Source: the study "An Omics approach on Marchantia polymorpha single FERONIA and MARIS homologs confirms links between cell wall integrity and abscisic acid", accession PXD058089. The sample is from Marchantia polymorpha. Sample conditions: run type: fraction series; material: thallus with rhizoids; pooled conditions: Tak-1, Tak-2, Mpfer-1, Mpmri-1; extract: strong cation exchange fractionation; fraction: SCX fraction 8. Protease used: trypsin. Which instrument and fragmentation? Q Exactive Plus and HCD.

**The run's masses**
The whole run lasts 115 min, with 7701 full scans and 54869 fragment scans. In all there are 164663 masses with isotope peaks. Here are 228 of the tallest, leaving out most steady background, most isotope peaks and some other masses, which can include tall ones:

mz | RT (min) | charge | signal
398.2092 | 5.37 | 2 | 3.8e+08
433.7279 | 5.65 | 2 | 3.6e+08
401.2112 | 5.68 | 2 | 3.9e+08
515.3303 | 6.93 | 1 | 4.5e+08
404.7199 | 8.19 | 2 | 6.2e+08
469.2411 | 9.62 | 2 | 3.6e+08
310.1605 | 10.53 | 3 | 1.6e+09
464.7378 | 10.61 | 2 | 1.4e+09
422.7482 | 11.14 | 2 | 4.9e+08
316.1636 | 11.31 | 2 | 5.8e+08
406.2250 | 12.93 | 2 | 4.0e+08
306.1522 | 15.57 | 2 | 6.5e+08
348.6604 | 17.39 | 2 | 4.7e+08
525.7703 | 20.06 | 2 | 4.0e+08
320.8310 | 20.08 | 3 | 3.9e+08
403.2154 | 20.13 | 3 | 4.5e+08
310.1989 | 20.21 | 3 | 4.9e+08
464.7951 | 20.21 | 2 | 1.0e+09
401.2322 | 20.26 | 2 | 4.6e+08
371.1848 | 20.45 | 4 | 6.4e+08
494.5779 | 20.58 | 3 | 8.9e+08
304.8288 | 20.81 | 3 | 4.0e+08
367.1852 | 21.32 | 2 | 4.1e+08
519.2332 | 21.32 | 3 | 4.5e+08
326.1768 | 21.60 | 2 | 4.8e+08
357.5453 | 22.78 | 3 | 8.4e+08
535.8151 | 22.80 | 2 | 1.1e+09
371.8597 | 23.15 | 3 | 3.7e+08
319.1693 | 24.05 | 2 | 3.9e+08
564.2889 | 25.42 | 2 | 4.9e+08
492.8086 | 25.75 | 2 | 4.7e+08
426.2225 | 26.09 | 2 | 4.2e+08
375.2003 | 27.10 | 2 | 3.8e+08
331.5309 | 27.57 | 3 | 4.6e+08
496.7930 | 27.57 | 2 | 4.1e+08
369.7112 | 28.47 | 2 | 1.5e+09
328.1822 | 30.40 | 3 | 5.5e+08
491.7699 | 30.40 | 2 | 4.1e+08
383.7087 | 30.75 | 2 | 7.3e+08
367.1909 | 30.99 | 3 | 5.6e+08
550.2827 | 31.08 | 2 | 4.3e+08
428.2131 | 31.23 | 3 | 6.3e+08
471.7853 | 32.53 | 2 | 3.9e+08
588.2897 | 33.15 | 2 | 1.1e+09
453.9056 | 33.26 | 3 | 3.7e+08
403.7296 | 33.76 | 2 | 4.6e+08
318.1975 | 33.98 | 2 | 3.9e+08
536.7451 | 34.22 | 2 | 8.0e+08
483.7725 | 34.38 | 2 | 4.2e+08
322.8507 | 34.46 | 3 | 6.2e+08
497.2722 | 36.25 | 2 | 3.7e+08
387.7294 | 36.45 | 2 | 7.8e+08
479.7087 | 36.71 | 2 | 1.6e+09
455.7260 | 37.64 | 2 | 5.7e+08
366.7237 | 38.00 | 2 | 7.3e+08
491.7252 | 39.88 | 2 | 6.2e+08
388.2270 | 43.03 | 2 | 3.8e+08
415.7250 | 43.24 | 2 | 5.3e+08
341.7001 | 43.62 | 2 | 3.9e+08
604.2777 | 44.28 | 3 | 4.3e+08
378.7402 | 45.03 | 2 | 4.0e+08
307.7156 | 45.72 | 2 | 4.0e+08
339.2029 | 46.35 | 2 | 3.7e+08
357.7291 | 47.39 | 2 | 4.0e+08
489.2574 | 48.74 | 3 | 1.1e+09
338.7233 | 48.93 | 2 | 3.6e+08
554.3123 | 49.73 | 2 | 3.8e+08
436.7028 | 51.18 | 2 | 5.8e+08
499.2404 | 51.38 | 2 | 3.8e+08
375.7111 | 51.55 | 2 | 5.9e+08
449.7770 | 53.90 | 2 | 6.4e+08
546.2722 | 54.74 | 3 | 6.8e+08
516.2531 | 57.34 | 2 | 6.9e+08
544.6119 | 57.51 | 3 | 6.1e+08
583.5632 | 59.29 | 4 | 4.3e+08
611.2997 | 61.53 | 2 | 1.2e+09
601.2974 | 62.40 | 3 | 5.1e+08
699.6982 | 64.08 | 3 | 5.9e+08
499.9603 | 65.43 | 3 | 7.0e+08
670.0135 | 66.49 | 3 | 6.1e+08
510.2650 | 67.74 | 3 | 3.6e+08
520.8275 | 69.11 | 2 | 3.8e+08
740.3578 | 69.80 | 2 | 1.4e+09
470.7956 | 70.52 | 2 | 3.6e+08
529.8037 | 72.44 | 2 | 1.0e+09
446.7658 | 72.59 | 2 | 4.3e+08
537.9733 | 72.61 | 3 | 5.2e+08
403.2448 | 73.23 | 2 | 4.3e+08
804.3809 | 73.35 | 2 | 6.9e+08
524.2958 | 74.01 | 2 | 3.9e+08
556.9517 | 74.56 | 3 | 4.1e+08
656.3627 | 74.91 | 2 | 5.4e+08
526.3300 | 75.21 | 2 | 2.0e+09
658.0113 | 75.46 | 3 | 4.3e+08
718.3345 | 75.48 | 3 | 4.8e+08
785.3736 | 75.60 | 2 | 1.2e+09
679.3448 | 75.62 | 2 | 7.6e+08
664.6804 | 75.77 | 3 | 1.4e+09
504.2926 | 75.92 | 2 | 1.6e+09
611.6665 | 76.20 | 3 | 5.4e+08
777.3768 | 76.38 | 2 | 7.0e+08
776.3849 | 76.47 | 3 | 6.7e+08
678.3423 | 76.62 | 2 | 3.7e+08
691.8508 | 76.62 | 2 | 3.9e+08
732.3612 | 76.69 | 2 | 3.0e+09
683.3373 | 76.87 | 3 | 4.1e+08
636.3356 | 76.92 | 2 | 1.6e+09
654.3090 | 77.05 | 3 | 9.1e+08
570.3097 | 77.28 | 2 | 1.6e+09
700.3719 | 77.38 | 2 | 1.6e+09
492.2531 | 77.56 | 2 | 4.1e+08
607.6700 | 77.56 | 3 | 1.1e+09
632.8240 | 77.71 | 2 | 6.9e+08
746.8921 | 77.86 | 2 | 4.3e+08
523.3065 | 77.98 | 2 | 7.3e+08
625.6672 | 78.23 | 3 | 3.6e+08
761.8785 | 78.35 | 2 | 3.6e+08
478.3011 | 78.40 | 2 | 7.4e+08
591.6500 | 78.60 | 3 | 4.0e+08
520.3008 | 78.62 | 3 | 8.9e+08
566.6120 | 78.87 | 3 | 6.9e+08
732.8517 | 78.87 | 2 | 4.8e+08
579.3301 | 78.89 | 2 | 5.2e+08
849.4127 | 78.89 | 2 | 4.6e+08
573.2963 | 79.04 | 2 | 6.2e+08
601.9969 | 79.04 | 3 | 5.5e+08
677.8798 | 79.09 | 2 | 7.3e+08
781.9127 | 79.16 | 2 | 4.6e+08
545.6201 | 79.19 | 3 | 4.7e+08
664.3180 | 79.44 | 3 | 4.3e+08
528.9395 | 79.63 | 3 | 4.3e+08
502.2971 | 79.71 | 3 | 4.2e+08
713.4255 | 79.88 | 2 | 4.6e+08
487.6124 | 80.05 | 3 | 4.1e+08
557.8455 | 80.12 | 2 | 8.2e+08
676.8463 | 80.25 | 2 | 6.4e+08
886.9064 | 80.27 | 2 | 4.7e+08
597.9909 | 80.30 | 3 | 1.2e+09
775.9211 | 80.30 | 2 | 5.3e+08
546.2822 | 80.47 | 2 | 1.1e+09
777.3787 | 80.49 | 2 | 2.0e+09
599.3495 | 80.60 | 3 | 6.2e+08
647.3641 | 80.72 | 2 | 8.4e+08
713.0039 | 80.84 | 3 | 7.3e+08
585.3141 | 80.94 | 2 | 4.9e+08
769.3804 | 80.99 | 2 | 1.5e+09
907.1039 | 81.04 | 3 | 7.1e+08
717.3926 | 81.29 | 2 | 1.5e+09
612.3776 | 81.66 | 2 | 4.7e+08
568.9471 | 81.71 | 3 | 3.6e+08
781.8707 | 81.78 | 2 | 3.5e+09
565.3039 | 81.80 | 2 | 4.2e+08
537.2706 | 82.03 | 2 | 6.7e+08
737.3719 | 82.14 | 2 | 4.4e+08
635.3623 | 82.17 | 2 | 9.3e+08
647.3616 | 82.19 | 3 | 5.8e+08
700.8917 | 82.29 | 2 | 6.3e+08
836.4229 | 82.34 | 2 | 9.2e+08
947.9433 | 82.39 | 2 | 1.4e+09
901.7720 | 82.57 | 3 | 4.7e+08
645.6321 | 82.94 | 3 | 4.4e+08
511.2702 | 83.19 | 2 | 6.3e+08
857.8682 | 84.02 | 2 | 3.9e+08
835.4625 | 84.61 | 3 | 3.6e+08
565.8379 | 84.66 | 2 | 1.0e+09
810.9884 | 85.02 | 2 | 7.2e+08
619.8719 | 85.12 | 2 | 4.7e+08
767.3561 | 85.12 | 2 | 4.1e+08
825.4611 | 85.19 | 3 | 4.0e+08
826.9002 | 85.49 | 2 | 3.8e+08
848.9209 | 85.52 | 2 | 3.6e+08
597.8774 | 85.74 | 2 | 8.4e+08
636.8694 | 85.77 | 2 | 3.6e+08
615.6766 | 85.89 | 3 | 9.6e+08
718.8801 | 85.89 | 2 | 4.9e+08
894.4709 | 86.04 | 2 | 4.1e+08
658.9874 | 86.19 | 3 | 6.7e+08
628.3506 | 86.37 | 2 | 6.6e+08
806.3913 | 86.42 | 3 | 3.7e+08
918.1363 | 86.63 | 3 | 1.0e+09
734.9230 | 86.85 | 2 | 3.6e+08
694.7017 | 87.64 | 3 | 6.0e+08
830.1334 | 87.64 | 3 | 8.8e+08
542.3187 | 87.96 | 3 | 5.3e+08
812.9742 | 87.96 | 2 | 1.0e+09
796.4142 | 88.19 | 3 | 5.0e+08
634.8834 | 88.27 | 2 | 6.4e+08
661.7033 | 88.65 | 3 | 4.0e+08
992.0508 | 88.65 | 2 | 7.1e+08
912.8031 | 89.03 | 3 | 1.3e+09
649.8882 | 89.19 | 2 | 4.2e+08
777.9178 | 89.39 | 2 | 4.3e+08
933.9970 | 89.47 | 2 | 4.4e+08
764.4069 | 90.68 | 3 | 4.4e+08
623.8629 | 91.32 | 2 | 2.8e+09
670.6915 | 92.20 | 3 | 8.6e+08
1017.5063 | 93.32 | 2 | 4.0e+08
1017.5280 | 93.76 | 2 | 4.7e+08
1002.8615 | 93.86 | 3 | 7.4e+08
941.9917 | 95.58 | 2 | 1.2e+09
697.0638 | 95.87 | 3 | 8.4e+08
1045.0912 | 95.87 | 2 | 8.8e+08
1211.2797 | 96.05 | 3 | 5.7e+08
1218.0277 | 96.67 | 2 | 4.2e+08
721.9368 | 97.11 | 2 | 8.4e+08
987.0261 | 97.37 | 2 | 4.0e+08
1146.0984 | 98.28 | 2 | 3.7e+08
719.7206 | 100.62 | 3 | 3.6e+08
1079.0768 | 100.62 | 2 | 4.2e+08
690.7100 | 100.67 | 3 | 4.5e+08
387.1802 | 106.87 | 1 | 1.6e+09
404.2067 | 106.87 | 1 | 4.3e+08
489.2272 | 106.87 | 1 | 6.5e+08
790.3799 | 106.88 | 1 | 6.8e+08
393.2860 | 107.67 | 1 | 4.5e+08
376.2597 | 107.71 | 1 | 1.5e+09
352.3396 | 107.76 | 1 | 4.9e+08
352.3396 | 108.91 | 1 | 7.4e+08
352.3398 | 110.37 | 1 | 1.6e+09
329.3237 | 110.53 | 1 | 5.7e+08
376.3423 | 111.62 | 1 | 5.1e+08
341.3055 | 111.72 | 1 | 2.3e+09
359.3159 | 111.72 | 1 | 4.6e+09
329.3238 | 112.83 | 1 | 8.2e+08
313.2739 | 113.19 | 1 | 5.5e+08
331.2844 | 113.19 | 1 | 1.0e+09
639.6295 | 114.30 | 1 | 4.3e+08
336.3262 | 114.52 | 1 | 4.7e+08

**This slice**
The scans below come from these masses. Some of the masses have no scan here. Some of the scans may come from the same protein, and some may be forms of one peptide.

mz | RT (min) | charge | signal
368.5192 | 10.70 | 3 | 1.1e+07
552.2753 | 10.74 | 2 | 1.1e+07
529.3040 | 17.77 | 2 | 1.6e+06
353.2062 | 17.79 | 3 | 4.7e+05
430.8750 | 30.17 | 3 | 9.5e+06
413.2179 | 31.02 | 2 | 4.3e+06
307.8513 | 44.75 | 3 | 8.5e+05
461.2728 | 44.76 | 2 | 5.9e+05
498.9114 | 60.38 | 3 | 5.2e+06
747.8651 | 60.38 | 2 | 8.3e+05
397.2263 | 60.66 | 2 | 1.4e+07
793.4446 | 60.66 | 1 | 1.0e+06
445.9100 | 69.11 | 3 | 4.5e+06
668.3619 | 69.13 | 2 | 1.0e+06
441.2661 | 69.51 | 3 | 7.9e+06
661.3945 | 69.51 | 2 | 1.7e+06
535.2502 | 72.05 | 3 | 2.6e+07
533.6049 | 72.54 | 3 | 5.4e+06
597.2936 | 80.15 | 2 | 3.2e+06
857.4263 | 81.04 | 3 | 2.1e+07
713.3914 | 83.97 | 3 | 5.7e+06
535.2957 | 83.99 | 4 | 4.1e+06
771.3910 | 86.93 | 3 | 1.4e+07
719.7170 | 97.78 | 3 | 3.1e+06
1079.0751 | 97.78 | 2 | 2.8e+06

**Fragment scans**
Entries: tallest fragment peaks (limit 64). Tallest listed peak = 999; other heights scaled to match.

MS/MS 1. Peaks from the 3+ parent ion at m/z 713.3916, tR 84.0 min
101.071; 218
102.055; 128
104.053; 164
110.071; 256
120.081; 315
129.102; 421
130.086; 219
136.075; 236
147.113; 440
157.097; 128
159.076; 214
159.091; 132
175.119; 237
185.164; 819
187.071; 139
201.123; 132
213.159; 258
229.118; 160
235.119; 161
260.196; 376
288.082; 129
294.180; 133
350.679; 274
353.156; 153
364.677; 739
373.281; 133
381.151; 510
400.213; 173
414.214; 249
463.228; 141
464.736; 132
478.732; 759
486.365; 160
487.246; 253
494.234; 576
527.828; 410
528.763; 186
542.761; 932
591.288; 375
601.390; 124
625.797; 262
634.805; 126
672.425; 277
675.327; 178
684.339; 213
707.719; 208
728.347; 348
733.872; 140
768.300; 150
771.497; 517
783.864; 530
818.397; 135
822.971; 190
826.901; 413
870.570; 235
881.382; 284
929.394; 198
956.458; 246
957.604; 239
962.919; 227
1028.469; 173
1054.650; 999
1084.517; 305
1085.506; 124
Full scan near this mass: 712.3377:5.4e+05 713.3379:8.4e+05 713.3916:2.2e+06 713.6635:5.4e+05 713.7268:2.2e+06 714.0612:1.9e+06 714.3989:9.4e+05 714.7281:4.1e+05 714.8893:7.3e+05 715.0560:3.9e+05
Assigned peaks: imm(Q) at 101.071; imm(E) at 102.055; imm(H) at 110.071; y1-H2O at 129.102; y1-NH3 at 130.086; y1 at 147.113; a2 at 159.076; b2 at 187.071; int VE-CO at 201.123; int VE at 229.118; int PH at 235.119; y2 at 260.196; a4 at 353.156; b7^2 at 364.677; y3 at 373.281; b4 at 381.151; b8^2 at 414.214; int PHVE at 463.228; b9^2 at 478.732; y4 at 486.365; b5 at 494.234; y10^2 at 527.828; b10^2 at 542.761; b6 at 591.288; y5 at 601.390; b12-H2O^2 at 625.797; b12^2 at 634.805; y6 at 672.425; b13-H2O^2 at 675.327; b13^2 at 684.339; parent-NH3^3 at 707.719; b7 at 728.347; b14^2 at 733.872; y7 at 771.497; b16-NH3^2 at 818.397; y15^2 at 822.971; b16^2 at 826.901; y8 at 870.570; b9 at 956.458; y9 at 957.604; y10 at 1054.650; b10 at 1084.517
Suggested sequence: DAGHIPHVEQPSVVADLILK
How sure: almost certain
From: AB hydrolase-1 domain-containing protein (Mp_7g14470, A0AAF6BZJ4)
Further peaks fit a co-eluting peptide: EHFIGSEEVMVLEDDDFK, charge 3, m/z 713.66; its peaks: y2 at 294.180; y6 at 768.300; y7 at 881.382; b8 at 929.394; b9 at 1028.469

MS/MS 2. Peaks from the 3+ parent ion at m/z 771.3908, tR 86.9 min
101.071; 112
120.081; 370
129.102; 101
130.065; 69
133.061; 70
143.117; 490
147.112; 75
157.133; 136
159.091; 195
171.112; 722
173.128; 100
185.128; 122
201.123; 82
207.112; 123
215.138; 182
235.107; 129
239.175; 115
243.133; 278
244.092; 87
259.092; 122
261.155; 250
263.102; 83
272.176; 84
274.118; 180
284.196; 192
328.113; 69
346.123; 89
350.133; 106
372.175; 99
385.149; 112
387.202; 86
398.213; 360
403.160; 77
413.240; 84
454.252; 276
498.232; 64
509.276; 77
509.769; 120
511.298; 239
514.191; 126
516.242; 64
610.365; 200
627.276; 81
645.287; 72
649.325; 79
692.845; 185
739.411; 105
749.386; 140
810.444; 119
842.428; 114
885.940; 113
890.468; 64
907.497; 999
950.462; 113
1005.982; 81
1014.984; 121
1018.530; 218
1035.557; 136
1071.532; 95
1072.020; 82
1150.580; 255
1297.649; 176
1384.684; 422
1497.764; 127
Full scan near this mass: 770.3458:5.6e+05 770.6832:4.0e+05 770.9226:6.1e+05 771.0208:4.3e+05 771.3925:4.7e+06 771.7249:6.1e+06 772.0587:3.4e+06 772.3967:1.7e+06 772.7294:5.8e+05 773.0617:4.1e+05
Assigned peaks: imm(Q) at 101.071; imm(F) at 120.081; y1-H2O at 129.102; a2 at 143.117; y1 at 147.112; int AI-CO at 157.133; imm(W) at 159.091; b2 at 171.112; int LS-CO at 173.128; int AI at 185.128; int LS at 201.123; int SF-CO at 207.112; int IE-CO at 215.138; int SF at 235.107; int IE at 243.133; int DQ at 244.092; int EE at 259.092; y2 at 261.155; int FD at 263.102; int SW at 274.118; b3 at 284.196; int EES-H2O at 328.113; int EES at 346.123; int SFD at 350.133; int IEE at 372.175; int ESW-H2O at 385.149; int SWL at 387.202; y3 at 398.213; int ESW at 403.160; b4 at 413.240; y8^2 at 454.252; y9-H2O^2 at 509.276; y9-NH3^2 at 509.769; y4 at 511.298; int ESWL at 516.242; y5 at 610.365; y11^2 at 649.325; y12^2 at 692.845; y6 at 739.411; y13^2 at 749.386; y7 at 810.444; y14^2 at 842.428; y15^2 at 885.940; y8-NH3 at 890.468; y8 at 907.497; y16^2 at 950.462; y17-H2O^2 at 1005.982; y17^2 at 1014.984; y9-NH3 at 1018.530; y9 at 1035.557; y18^2 at 1071.532; y10 at 1150.580; y11 at 1297.649; y12 at 1384.684; y13 at 1497.764
Suggested sequence: VAIEESWLSFDQPAEVLHNK
How sure: almost certain
From: methionyl-tRNA formyltransferase (AXG93_3509s1050, A0A176VRX3)

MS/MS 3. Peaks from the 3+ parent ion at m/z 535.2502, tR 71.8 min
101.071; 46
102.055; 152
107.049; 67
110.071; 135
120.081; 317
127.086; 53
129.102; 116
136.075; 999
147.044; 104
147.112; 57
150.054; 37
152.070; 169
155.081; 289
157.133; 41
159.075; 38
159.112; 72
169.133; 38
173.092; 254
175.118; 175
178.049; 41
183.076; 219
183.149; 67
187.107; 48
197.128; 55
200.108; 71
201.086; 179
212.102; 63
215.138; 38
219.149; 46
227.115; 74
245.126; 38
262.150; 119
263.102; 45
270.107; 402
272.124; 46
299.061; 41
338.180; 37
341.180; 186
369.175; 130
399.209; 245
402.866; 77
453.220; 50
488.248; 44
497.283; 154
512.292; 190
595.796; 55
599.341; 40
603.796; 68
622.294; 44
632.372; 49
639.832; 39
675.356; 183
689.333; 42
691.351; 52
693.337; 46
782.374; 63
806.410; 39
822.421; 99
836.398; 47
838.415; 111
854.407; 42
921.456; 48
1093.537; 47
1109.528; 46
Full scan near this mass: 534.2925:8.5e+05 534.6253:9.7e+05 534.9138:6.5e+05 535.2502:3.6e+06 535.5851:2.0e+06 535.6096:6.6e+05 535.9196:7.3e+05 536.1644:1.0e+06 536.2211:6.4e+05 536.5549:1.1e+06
Assigned peaks: no ion series assigned
Suggested sequence: unknown

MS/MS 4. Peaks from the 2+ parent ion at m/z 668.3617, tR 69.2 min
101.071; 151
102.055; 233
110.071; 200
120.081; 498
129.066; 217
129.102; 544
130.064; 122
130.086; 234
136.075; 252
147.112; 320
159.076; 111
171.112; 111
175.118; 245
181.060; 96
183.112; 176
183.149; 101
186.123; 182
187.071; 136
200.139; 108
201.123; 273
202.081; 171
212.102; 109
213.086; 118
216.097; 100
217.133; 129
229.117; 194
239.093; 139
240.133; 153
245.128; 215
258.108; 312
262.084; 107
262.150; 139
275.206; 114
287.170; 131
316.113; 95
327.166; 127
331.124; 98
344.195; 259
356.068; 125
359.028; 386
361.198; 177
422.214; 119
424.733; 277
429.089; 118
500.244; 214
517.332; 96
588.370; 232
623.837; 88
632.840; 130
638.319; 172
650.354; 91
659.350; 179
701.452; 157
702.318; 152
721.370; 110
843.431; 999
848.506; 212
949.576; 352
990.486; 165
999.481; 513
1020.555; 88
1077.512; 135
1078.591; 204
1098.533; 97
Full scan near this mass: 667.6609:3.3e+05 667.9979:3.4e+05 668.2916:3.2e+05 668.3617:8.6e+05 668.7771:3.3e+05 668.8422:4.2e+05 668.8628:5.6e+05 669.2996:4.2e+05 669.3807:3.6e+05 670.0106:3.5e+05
Assigned peaks: a2 at 101.071; imm(E) at 102.055; imm(F) at 120.081; b2 at 129.066; y1-H2O at 129.102; y1-NH3 at 130.086; y1 at 147.112; b3 at 258.108; y2 at 275.206; int GEE at 316.113; y4 at 517.332; y5 at 588.370; y11-H2O^2 at 623.837; y11^2 at 632.840; parent-H2O^2 at 659.350; y6 at 701.452; y8 at 949.576
Suggested sequence: AGEETFLAELKK
How sure: almost certain
From: methionyl-tRNA formyltransferase (AXG93_3509s1050, A0A176VRX3)

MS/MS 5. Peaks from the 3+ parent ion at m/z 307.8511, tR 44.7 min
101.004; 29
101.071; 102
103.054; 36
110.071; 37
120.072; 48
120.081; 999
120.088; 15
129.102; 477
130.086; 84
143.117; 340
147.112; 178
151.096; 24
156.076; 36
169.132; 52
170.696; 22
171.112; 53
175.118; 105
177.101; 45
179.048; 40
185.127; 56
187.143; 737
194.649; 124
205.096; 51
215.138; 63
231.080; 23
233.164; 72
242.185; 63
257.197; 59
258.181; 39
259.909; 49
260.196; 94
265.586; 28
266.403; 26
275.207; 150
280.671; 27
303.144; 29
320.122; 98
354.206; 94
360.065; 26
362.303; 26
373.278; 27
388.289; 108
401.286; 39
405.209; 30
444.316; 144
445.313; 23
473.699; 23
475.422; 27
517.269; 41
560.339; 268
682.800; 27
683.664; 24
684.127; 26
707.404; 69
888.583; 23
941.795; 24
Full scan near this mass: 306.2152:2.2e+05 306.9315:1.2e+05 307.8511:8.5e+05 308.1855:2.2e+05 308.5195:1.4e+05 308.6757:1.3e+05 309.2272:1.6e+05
Assigned peaks: imm(F) at 120.081; y1-H2O at 129.102; y1-NH3 at 130.086; y1 at 147.112; int FG-CO at 177.101; a2 at 187.143; y3^2 at 194.649; int FG at 205.096; b2 at 215.138; int IK at 242.185; y2-H2O at 257.197; y2-NH3 at 258.181; y2 at 275.207; y5^2 at 280.671; int FGD at 320.122; y6^2 at 354.206; y3 at 388.289; y5 at 560.339; y6 at 707.404
Suggested sequence: TLFGDIKK
How sure: almost certain
From: ABM domain-containing protein (AXG93_4003s1210, A0A176W995)

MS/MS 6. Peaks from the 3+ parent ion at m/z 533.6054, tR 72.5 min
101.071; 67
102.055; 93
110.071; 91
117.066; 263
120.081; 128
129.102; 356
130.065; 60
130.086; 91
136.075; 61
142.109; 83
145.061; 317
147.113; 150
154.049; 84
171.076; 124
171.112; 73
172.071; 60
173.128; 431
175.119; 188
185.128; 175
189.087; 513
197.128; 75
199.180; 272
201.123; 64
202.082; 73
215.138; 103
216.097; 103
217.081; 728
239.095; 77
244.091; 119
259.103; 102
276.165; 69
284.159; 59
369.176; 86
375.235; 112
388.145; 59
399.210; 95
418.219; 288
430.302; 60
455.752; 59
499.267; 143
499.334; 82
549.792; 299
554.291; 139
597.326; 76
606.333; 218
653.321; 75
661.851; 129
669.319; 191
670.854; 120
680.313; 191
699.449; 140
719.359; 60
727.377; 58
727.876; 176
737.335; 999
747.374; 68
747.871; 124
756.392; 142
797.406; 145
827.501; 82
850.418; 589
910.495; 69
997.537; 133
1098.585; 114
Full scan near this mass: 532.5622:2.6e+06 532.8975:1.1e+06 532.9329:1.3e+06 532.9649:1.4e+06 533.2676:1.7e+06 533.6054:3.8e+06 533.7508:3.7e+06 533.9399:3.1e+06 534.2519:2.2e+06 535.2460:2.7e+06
Assigned peaks: no ion series assigned
Suggested sequence: unassigned

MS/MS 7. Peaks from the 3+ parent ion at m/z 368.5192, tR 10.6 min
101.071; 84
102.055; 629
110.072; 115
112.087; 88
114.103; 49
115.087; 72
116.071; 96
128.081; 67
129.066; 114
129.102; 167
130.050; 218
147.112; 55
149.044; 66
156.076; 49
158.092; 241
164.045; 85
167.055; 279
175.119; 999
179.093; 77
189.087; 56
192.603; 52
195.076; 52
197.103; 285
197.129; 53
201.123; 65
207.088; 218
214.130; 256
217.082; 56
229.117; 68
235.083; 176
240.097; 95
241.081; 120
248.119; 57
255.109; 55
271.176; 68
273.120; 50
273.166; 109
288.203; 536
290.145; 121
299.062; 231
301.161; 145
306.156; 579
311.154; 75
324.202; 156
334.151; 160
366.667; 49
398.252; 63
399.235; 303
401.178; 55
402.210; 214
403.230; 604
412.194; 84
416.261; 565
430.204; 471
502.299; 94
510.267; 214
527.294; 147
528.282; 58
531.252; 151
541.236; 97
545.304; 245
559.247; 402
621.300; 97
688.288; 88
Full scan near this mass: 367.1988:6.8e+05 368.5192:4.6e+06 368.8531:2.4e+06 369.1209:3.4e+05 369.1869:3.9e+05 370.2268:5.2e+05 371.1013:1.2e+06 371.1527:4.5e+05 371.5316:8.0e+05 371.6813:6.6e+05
Assigned peaks: imm(Q) at 101.071; imm(E) at 102.055; imm(R-NH3) at 112.087; y1-NH3 at 158.092; y1 at 175.119; int SE-CO at 189.087; b2-NH3 at 197.103; b2 at 214.130; int SE at 217.082; y2-NH3 at 271.176; a3 at 273.166; y2 at 288.203; b3 at 301.161; y3-H2O at 398.252; y3-NH3 at 399.235; a4 at 402.210; b4-H2O at 412.194; y3 at 416.261; b4 at 430.204; y4-H2O at 527.294; y4-NH3 at 528.282; a5 at 531.252; b5-H2O at 541.236; y4 at 545.304; b5 at 559.247; b6 at 688.288
Suggested sequence: GRSEEEQLR
How sure: almost certain
From: Uncharacterized protein (AXG93_4324s1560, A0A176VZZ3)

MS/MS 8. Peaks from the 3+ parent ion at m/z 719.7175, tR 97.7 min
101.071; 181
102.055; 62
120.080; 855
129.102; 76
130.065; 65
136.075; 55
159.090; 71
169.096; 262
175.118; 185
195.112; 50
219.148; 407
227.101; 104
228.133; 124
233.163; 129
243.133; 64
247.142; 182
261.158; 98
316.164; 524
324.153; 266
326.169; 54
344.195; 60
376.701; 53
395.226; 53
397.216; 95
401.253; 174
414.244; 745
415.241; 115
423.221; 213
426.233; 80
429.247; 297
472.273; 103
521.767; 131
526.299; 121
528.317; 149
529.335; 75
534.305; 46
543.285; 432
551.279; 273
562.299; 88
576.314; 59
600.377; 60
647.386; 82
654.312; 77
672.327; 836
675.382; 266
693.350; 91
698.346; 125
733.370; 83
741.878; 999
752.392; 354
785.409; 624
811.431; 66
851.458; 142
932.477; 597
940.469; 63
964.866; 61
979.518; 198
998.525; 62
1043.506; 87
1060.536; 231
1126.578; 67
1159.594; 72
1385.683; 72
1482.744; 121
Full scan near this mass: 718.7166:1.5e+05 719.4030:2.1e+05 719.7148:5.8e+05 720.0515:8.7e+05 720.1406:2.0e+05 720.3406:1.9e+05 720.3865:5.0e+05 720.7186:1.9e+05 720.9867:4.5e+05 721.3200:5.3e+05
Assigned peaks: imm(Q) at 101.071; imm(E) at 102.055; imm(F) at 120.080; int PA at 169.096; y1 at 175.118; int PP at 195.112; a2 at 219.148; int PE at 227.101; int VQ at 228.133; int FL-CO at 233.163; int LE at 243.133; b2 at 247.142; int FL at 261.158; int FPA at 316.164; int PPE at 324.153; int PEV at 326.169; b3 at 344.195; b4-H2O at 397.216; y4 at 414.244; int PPEV at 423.221; int PAFL at 429.247; y9-H2O^2 at 521.767; int PAFLP at 526.299; a5 at 534.305; y5 at 543.285; int PPEVQ at 551.279; b5 at 562.299; a6 at 647.386; y6-H2O at 654.312; y6 at 672.327; b6 at 675.382; y12^2 at 693.350; int PPEVQF at 698.346; y13-NH3^2 at 733.370; y13^2 at 741.878; y7 at 785.409; y8 at 932.477; b9 at 998.525; y9-NH3 at 1043.506; y9 at 1060.536; y10 at 1159.594; y13 at 1482.744
Suggested sequence: VFPAFLPPEVQFLEEPAAR
How sure: almost certain
From: AB hydrolase-1 domain-containing protein (Mp_7g14470, A0AAF6BZJ4)

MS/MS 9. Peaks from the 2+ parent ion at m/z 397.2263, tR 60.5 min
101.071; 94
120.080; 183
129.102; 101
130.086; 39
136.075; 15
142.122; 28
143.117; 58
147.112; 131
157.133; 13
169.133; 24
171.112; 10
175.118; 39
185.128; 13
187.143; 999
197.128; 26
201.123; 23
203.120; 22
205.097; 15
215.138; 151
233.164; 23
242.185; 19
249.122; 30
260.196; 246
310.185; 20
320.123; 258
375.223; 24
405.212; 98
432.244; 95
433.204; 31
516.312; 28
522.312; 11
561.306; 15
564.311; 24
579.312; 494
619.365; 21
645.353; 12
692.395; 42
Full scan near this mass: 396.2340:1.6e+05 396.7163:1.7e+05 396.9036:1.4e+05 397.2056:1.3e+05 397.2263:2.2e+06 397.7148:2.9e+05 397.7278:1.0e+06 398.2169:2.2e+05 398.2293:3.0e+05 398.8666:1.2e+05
Compared with scan 5, the neutral mass is about 128.09 Da lighter. Recurring here: that scan's b2 and y1. Shifted by that mass: scan 5's y3 to 260.196 (y2 here), y5 to 432.244 (y4 here), y6 to 579.312 (y5 here).
Assigned peaks: imm(F) at 120.080; y1-H2O at 129.102; y1-NH3 at 130.086; y1 at 147.112; a2 at 187.143; b2-H2O at 197.128; int FG at 205.097; b2 at 215.138; y2-H2O at 242.185; y2 at 260.196; int FGD at 320.123; y3 at 375.223; y4 at 432.244; int LFGD at 433.204; y5-H2O at 561.306; y5 at 579.312; y6 at 692.395
Suggested sequence: TLFGDIK
How sure: almost certain
From: ABM domain-containing protein (AXG93_4003s1210, A0A176W995)

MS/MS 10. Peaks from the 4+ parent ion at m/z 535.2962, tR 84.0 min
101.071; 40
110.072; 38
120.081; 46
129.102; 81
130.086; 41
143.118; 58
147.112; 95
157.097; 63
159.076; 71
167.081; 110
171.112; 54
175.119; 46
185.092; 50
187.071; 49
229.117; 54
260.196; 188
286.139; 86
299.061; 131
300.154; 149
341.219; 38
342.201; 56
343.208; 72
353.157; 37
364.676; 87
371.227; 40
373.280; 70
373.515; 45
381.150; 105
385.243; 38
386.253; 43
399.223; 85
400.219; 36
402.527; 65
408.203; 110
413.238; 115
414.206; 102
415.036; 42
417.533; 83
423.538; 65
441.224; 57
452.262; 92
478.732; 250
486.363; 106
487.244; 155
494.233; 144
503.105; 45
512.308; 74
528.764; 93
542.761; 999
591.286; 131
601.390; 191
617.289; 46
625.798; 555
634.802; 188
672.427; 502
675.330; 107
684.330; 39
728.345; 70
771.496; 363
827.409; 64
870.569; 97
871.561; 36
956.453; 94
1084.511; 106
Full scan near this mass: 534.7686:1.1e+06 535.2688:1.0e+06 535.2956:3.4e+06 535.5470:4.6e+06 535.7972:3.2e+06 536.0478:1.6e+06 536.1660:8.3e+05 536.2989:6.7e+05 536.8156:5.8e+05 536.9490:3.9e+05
The same neutral mass as scan 1, at another charge and at about the same time. Recurring here: scan 1's y1, y2, y3, y4, y5, y6, y7 and y8.
Assigned peaks: imm(Q) at 101.071; imm(H) at 110.072; y1-H2O at 129.102; y1-NH3 at 130.086; int VA-CO at 143.118; y1 at 147.112; int PS-CO at 157.097; a2 at 159.076; int PS-H2O at 167.081; int VA at 171.112; int PS at 185.092; b2 at 187.071; int VE at 229.117; y2 at 260.196; int VAD at 286.139; int ADL at 300.154; int DLI at 342.201; a4 at 353.157; b7^2 at 364.676; y3 at 373.280; b4 at 381.150; y7^2 at 386.253; int VADL at 399.223; int ADLI at 413.238; b8^2 at 414.206; b12^3 at 423.538; b9^2 at 478.732; y4 at 486.363; b5 at 494.233; b10^2 at 542.761; b6 at 591.286; y5 at 601.390; b12-H2O^2 at 625.798; b12^2 at 634.802; y6 at 672.427; b13-H2O^2 at 675.330; b13^2 at 684.330; b7 at 728.345; y7 at 771.496; b8 at 827.409; y8 at 870.569; b9 at 956.453; b10 at 1084.511
Suggested sequence: DAGHIPHVEQPSVVADLILK
How sure: almost certain
From: AB hydrolase-1 domain-containing protein (Mp_7g14470, A0AAF6BZJ4)

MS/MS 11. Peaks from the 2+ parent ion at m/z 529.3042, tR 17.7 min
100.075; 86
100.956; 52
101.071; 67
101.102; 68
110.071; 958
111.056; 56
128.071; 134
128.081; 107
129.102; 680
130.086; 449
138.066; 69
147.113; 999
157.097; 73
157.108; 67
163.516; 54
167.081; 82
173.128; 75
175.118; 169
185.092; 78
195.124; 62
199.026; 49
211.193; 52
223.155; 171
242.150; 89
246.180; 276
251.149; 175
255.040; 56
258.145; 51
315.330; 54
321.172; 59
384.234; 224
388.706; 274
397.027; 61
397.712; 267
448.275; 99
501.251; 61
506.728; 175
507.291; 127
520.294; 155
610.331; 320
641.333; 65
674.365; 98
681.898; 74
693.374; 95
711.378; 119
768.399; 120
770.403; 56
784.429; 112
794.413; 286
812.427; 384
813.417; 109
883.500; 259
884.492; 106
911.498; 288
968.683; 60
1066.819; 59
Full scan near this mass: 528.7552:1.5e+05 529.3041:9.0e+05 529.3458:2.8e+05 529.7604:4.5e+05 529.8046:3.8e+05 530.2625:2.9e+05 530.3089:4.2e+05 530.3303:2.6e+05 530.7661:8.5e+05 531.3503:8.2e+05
Assigned peaks: y1-H2O at 129.102; y1-NH3 at 130.086; y1 at 147.113; y2 at 246.180; b4 at 384.234; b8-H2O^2 at 397.712; y4 at 448.275; parent-H2O^2 at 520.294; b6 at 610.331; y6 at 674.365; b7-H2O at 693.374; b7 at 711.378; a8 at 784.429; b8-H2O at 794.413; b8 at 812.427; a9 at 883.500; b9 at 911.498
Suggested sequence: RGAVPETTVK
How sure: almost certain
From: Stress-associated endoplasmic reticulum protein (Mp_1g06460, A0AAF6AM72)

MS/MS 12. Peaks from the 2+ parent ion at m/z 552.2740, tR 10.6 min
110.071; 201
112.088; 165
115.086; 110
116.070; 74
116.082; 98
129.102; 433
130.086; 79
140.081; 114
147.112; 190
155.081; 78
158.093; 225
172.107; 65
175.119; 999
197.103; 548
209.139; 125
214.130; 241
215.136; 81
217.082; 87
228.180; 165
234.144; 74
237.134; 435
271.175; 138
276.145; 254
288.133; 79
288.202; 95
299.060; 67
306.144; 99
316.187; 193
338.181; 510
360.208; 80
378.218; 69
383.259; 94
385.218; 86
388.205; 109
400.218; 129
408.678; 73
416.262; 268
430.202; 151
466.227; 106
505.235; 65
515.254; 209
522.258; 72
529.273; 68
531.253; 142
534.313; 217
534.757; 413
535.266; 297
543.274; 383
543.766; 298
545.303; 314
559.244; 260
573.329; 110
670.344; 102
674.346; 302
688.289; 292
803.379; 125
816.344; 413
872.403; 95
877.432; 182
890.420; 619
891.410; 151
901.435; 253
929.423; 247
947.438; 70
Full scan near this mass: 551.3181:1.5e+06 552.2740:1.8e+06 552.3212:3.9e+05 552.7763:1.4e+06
The same neutral mass as scan 7, in a different charge state and at about the same time. The peaks in common include that scan's b2, b4, b5, b6, y1, y2, y3 and y4.
Assigned peaks: imm(R-NH3) at 112.088; y1-NH3 at 158.093; y1 at 175.119; b2-NH3 at 197.103; b2 at 214.130; int SE at 217.082; y2-NH3 at 271.175; y2 at 288.202; b7^2 at 408.678; y3 at 416.262; b4 at 430.202; y8-NH3^2 at 515.254; a5 at 531.253; parent-H2O^2 at 543.274; parent-NH3^2 at 543.766; y4 at 545.303; b5 at 559.244; y5 at 674.346; b6 at 688.289; y6 at 803.379; b7 at 816.344; y7-H2O at 872.403; y7 at 890.420; a8 at 901.435; b8 at 929.423
Suggested sequence: GRSEEEQLR
How sure: almost certain
From: Uncharacterized protein (AXG93_4324s1560, A0A176VZZ3)

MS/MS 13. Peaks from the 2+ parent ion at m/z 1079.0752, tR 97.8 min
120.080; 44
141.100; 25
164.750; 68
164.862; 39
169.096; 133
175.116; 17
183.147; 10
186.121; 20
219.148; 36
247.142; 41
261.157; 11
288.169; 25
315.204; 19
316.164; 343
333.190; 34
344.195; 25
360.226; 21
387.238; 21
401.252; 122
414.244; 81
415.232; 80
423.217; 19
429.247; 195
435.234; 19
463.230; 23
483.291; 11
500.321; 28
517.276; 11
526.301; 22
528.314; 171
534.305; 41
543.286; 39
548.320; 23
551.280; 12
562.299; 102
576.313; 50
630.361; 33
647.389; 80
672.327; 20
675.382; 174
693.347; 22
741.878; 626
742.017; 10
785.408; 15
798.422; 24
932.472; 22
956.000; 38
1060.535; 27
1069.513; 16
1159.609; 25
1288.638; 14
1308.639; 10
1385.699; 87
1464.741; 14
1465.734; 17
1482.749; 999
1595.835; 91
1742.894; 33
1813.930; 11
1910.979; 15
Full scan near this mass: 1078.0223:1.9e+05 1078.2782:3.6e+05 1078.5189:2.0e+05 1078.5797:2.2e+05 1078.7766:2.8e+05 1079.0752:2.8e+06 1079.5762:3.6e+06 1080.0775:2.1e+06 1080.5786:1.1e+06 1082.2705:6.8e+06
Same neutral mass as scan 8, in a different charge state and at about the same time. Shared peaks include scan 8's y6, y7, y8, y9, y10, y12^2, y13 and y13^2.
Assigned peaks: imm(F) at 120.080; int PA-CO at 141.100; int PA at 169.096; y1 at 175.116; a2 at 219.148; b2 at 247.142; int FL at 261.157; int FPA at 316.164; b3 at 344.195; a4 at 387.238; y4 at 414.244; b4 at 415.232; int PAFL at 429.247; int FPAF at 463.230; int PAFLP at 526.301; a5 at 534.305; y5 at 543.286; int PPEVQ at 551.280; b5 at 562.299; a6 at 647.389; y6 at 672.327; b6 at 675.382; y12^2 at 693.347; y13^2 at 741.878; y7 at 785.408; y14^2 at 798.422; y8 at 932.472; y17^2 at 956.000; y9 at 1060.535; y10 at 1159.609; y11 at 1288.638; y12 at 1385.699; y13-H2O at 1464.741; y13-NH3 at 1465.734; y13 at 1482.749; y14 at 1595.835; y15 at 1742.894; y16 at 1813.930; y17 at 1910.979
Suggested sequence: VFPAFLPPEVQFLEEPAAR
How sure: almost certain
From: AB hydrolase-1 domain-containing protein (Mp_7g14470, A0AAF6BZJ4)

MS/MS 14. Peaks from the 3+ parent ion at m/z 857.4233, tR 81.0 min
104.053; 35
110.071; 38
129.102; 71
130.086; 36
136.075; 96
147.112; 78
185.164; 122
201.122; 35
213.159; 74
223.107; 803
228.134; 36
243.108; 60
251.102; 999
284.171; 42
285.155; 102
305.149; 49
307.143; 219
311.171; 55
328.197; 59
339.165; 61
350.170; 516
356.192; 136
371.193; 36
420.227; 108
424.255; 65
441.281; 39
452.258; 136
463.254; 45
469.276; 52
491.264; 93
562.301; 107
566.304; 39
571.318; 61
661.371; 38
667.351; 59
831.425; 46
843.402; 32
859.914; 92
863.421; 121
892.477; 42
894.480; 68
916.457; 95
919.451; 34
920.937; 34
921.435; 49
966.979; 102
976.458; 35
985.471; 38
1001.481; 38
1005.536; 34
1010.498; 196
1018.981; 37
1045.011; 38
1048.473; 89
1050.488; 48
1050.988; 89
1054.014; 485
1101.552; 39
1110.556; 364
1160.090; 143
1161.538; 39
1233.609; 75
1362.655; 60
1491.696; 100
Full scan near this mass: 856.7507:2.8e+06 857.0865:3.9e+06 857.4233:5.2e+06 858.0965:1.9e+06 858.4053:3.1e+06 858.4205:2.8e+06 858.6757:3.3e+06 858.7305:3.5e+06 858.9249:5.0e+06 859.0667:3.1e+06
Assigned peaks: y1-H2O at 129.102; y1-NH3 at 130.086; imm(Y) at 136.075; y1 at 147.112; int VL-CO at 185.164; int LS at 201.122; int VL at 213.159; a2 at 223.107; int LN at 228.134; b2 at 251.102; y2 at 307.143; b3 at 350.170; int EVAA at 371.193; y3 at 420.227; b4 at 463.254; y4 at 491.264; y5 at 562.301; y6 at 661.371; y15^2 at 859.914; y16^2 at 916.457; y8 at 919.451; y17^2 at 966.979; y18^2 at 1010.498; y19-H2O^2 at 1045.011; y19^2 at 1054.014; y20-H2O^2 at 1101.552; y20^2 at 1110.556; y21^2 at 1160.090; y11 at 1233.609; y12 at 1362.655; y13 at 1491.696
Suggested sequence: SYVLSSTLNIEEGKEEEVAALC[Carbamidomethyl]K picked at isotope +1
How sure: highly likely
From: ABM domain-containing protein (AXG93_4003s1210, A0A176W995)

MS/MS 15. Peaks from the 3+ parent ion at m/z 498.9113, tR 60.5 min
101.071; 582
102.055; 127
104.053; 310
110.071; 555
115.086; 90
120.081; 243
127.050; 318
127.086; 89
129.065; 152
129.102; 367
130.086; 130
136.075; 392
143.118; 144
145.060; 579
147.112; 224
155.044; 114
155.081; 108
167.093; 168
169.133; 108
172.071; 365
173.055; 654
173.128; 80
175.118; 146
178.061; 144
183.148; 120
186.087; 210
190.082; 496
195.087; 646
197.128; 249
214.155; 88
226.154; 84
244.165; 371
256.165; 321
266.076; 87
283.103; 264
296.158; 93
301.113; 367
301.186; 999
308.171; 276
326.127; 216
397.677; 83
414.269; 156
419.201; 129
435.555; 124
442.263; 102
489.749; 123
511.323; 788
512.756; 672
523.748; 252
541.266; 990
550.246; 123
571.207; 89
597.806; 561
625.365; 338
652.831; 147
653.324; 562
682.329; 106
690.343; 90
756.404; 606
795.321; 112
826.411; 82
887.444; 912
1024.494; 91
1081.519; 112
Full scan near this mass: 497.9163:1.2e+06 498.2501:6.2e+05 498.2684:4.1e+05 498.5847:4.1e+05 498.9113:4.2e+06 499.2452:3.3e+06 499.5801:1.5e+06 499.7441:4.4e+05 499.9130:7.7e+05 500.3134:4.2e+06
Assigned peaks: imm(Q) at 101.071; imm(M) at 104.053; imm(H) at 110.071; int GP-CO at 127.086; y1-H2O at 129.102; y1-NH3 at 130.086; a2 at 145.060; y1 at 147.112; b2-H2O at 155.044; int GP at 155.081; int GH-CO at 167.093; b2 at 173.055; int GQ at 186.087; int GH at 195.087; y2-H2O at 226.154; y2 at 244.165; y5^2 at 256.165; b3-H2O at 283.103; b3 at 301.113; y3 at 301.186; int IGH at 308.171; int GHM at 326.127; y4 at 414.269; y5 at 511.323; y9^2 at 512.756; y10^2 at 541.266; y11^2 at 597.806; y6 at 625.365; y12-NH3^2 at 653.324; y13^2 at 690.343; y7 at 756.404; y8 at 887.444; y9 at 1024.494; y10 at 1081.519
Suggested sequence: DGQIGHMMNPIGPK
How sure: almost certain
From: ABM domain-containing protein (AXG93_4003s1210, A0A176W995)

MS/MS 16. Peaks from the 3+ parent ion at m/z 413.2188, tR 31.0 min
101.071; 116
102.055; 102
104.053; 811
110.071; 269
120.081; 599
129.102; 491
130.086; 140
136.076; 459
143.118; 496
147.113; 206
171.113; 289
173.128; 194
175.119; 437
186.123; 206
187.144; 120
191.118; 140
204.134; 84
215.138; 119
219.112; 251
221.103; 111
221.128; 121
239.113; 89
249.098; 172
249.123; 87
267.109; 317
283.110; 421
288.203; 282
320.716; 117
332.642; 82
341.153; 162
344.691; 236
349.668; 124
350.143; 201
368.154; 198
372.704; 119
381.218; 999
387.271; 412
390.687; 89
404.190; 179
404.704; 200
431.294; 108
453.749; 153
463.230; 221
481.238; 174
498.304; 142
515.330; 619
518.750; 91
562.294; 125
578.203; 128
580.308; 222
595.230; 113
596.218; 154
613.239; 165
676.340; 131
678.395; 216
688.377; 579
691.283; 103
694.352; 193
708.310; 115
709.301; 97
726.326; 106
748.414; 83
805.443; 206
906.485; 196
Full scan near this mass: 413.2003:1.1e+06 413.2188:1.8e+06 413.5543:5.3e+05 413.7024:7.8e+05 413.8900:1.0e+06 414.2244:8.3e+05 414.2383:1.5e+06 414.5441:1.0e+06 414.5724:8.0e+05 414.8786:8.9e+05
Assigned peaks: no ion series assigned
Suggested sequence: no peptide assigned

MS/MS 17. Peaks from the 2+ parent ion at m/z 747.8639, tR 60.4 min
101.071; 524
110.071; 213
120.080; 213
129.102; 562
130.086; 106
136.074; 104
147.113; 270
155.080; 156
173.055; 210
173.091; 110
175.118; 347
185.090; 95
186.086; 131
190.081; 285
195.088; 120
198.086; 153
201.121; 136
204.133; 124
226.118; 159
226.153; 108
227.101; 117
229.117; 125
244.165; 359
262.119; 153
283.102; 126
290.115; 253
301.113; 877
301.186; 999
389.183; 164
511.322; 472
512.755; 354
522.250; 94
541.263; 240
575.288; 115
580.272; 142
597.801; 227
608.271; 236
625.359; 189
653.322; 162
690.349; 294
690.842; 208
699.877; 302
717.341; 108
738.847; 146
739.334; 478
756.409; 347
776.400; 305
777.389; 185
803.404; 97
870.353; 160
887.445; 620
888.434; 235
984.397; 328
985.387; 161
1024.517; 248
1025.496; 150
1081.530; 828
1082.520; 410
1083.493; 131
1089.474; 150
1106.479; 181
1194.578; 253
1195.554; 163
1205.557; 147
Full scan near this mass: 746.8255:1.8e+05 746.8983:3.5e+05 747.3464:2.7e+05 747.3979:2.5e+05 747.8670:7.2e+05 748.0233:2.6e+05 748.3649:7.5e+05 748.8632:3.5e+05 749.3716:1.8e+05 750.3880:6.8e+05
Same neutral mass as scan 15, at another charge and at about the same time. The peaks in common include that scan's y6, y7, y8, y9^2, y10, y10^2, y11^2 and y13^2.
Assigned peaks: imm(Q) at 101.071; imm(H) at 110.071; y1-H2O at 129.102; y1-NH3 at 130.086; y1 at 147.113; int GP at 155.080; b2 at 173.055; int GQ at 186.086; int GH at 195.088; y2-H2O at 226.153; y2 at 244.165; b3-H2O at 283.102; b3 at 301.113; y3 at 301.186; y5 at 511.322; y9^2 at 512.755; y10^2 at 541.263; y11^2 at 597.801; b6 at 608.271; y6 at 625.359; y12-NH3^2 at 653.322; y13^2 at 690.349; parent-H2O^2 at 738.847; y7 at 756.409; b8 at 870.353; y8 at 887.445; b9 at 984.397; y9 at 1024.517; y10 at 1081.530
Suggested sequence: DGQIGHMMNPIGPK
How sure: almost certain
From: ABM domain-containing protein (AXG93_4003s1210, A0A176W995)

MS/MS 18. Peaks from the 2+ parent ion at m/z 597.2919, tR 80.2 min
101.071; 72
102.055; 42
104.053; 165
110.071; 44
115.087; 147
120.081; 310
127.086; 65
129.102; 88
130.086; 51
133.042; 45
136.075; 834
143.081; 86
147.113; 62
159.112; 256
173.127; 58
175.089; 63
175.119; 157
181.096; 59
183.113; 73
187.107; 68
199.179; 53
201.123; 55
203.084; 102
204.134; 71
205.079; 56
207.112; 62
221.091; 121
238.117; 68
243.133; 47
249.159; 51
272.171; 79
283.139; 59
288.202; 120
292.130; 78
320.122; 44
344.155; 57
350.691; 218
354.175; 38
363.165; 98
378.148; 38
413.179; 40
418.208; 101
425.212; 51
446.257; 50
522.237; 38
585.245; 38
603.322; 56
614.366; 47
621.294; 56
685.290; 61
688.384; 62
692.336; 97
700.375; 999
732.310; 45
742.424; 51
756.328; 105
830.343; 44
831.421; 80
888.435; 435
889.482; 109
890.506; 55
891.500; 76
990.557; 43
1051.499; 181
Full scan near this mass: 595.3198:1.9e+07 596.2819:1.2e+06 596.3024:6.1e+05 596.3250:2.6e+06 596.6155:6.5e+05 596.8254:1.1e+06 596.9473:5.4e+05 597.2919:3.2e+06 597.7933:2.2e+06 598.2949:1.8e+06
Assigned peaks: imm(E) at 102.055; imm(M) at 104.053; a2 at 115.087; imm(Y) at 136.075; b2 at 143.081; y1 at 175.119; int YG at 221.091; int EL at 243.133; y2 at 288.202; int AYG at 292.130; y5^2 at 350.691; b4 at 363.165; int PWE at 413.179; y4 at 603.322; y5 at 700.375; y6 at 831.421; y7 at 888.435; y8 at 1051.499
Suggested sequence: AAYGMPWELR
How sure: almost certain
From: Beta-lactamase-related domain-containing protein (AXG93_3348s1060, A0A176VNE7)

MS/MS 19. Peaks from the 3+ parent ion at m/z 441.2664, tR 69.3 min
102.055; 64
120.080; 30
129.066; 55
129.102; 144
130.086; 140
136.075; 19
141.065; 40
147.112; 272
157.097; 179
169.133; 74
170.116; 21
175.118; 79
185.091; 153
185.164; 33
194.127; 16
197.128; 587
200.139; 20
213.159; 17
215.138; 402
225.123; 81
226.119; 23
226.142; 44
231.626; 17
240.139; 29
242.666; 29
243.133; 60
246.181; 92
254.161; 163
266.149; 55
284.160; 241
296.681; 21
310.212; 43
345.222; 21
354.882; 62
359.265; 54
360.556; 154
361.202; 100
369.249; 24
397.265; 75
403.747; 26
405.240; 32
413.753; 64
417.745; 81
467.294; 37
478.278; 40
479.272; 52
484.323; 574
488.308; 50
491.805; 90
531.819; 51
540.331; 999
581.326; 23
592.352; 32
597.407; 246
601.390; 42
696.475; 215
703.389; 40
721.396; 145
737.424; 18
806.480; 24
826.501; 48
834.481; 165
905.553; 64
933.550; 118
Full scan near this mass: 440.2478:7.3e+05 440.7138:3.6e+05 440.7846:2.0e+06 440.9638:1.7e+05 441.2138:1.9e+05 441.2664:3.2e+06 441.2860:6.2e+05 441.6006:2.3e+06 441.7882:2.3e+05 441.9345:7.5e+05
Assigned peaks: a1 at 102.055; y1-H2O at 129.102; y1-NH3 at 130.086; y1 at 147.112; int LV-CO at 185.164; int LV at 213.159; a2 at 215.138; b2-H2O at 225.123; int PQ at 226.119; b2 at 243.133; y2 at 246.181; int PR at 254.161; y3 at 359.265; y9^3 at 360.556; b6^2 at 361.202; y7-NH3^2 at 405.240; y7^2 at 413.753; b7^2 at 417.745; b4-H2O at 478.278; int PRPQ at 479.272; y4 at 488.308; y8^2 at 491.805; y9-NH3^2 at 531.819; y9^2 at 540.331; int PQLEL at 581.326; int PRPQL at 592.352; y5 at 601.390; b6-H2O at 703.389; b6 at 721.396; y7 at 826.501; b7 at 834.481
Suggested sequence: ELPRPQLELVK
How sure: almost certain
From: AB hydrolase-1 domain-containing protein (Mp_7g14470, A0AAF6BZJ4)
Further peaks fit a co-eluting peptide: SPVLPVLR, charge 2, m/z 440.78; its peaks: y1 at 175.118; b2 at 185.091; b3 at 284.160; y4 at 484.323; y5 at 597.407; y6 at 696.475

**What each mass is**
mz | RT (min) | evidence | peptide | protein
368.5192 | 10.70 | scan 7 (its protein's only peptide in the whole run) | GRSEEEQLR | Uncharacterized protein (A0A176VZZ3) (rests on one peptide)
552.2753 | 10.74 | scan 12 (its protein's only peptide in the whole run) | GRSEEEQLR | Uncharacterized protein (A0A176VZZ3) (rests on one peptide)
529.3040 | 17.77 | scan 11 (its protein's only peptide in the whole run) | RGAVPETTVK | Stress-associated endoplasmic reticulum protein (A0AAF6AM72) (rests on one peptide)
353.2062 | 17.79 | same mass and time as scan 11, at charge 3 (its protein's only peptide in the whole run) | RGAVPETTVK | Stress-associated endoplasmic reticulum protein (A0AAF6AM72) (rests on one peptide)
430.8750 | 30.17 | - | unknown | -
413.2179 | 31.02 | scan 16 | unknown | -
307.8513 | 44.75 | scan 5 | TLFGDIKK | ABM domain-containing protein (A0A176W995)
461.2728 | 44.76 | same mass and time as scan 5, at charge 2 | TLFGDIKK | ABM domain-containing protein (A0A176W995)
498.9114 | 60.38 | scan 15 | DGQIGHMMNPIGPK | ABM domain-containing protein (A0A176W995)
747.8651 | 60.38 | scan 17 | DGQIGHMMNPIGPK | ABM domain-containing protein (A0A176W995)
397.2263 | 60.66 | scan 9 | TLFGDIK | ABM domain-containing protein (A0A176W995)
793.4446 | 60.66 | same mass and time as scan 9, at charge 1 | TLFGDIK | ABM domain-containing protein (A0A176W995)
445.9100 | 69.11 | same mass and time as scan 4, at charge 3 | AGEETFLAELKK | methionyl-tRNA formyltransferase (A0A176VRX3)
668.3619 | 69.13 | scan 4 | AGEETFLAELKK | methionyl-tRNA formyltransferase (A0A176VRX3)
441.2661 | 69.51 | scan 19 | ELPRPQLELVK | AB hydrolase-1 domain-containing protein (A0AAF6BZJ4)
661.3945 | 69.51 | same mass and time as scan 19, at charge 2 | ELPRPQLELVK | AB hydrolase-1 domain-containing protein (A0AAF6BZJ4)
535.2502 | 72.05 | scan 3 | unknown | -
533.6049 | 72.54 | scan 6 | unknown | -
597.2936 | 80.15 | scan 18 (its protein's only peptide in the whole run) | AAYGMPWELR | Beta-lactamase-related domain-containing protein (A0A176VNE7) (rests on one peptide)
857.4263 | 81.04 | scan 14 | SYVLSSTLNIEEGKEEEVAALC[Carbamidomethyl]K picked at isotope +1 | ABM domain-containing protein (A0A176W995)
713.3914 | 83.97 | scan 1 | DAGHIPHVEQPSVVADLILK | AB hydrolase-1 domain-containing protein (A0AAF6BZJ4)
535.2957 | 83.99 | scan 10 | DAGHIPHVEQPSVVADLILK | AB hydrolase-1 domain-containing protein (A0AAF6BZJ4)
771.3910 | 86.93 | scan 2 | VAIEESWLSFDQPAEVLHNK | methionyl-tRNA formyltransferase (A0A176VRX3)
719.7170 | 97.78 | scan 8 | VFPAFLPPEVQFLEEPAAR | AB hydrolase-1 domain-containing protein (A0AAF6BZJ4)
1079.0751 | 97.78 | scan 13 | VFPAFLPPEVQFLEEPAAR | AB hydrolase-1 domain-containing protein (A0AAF6BZJ4)

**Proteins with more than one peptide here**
- Scans 1, 8, 10, 13 and 19: 3 peptides of AB hydrolase-1 domain-containing protein (Mp_7g14470, A0AAF6BZJ4). These scans cover residues 91-109 and 354-384 of its 389 residues.
- Scans 2 and 4: 2 peptides of methionyl-tRNA formyltransferase (AXG93_3509s1050, A0A176VRX3). These scans cover residues 95-106 and 236-255 of its 368 residues.
- Scans 5, 9, 14, 15 and 17: 4 peptides of ABM domain-containing protein (AXG93_4003s1210, A0A176W995). These scans cover residues 95-117, 194-207 and 266-273 of its 276 residues.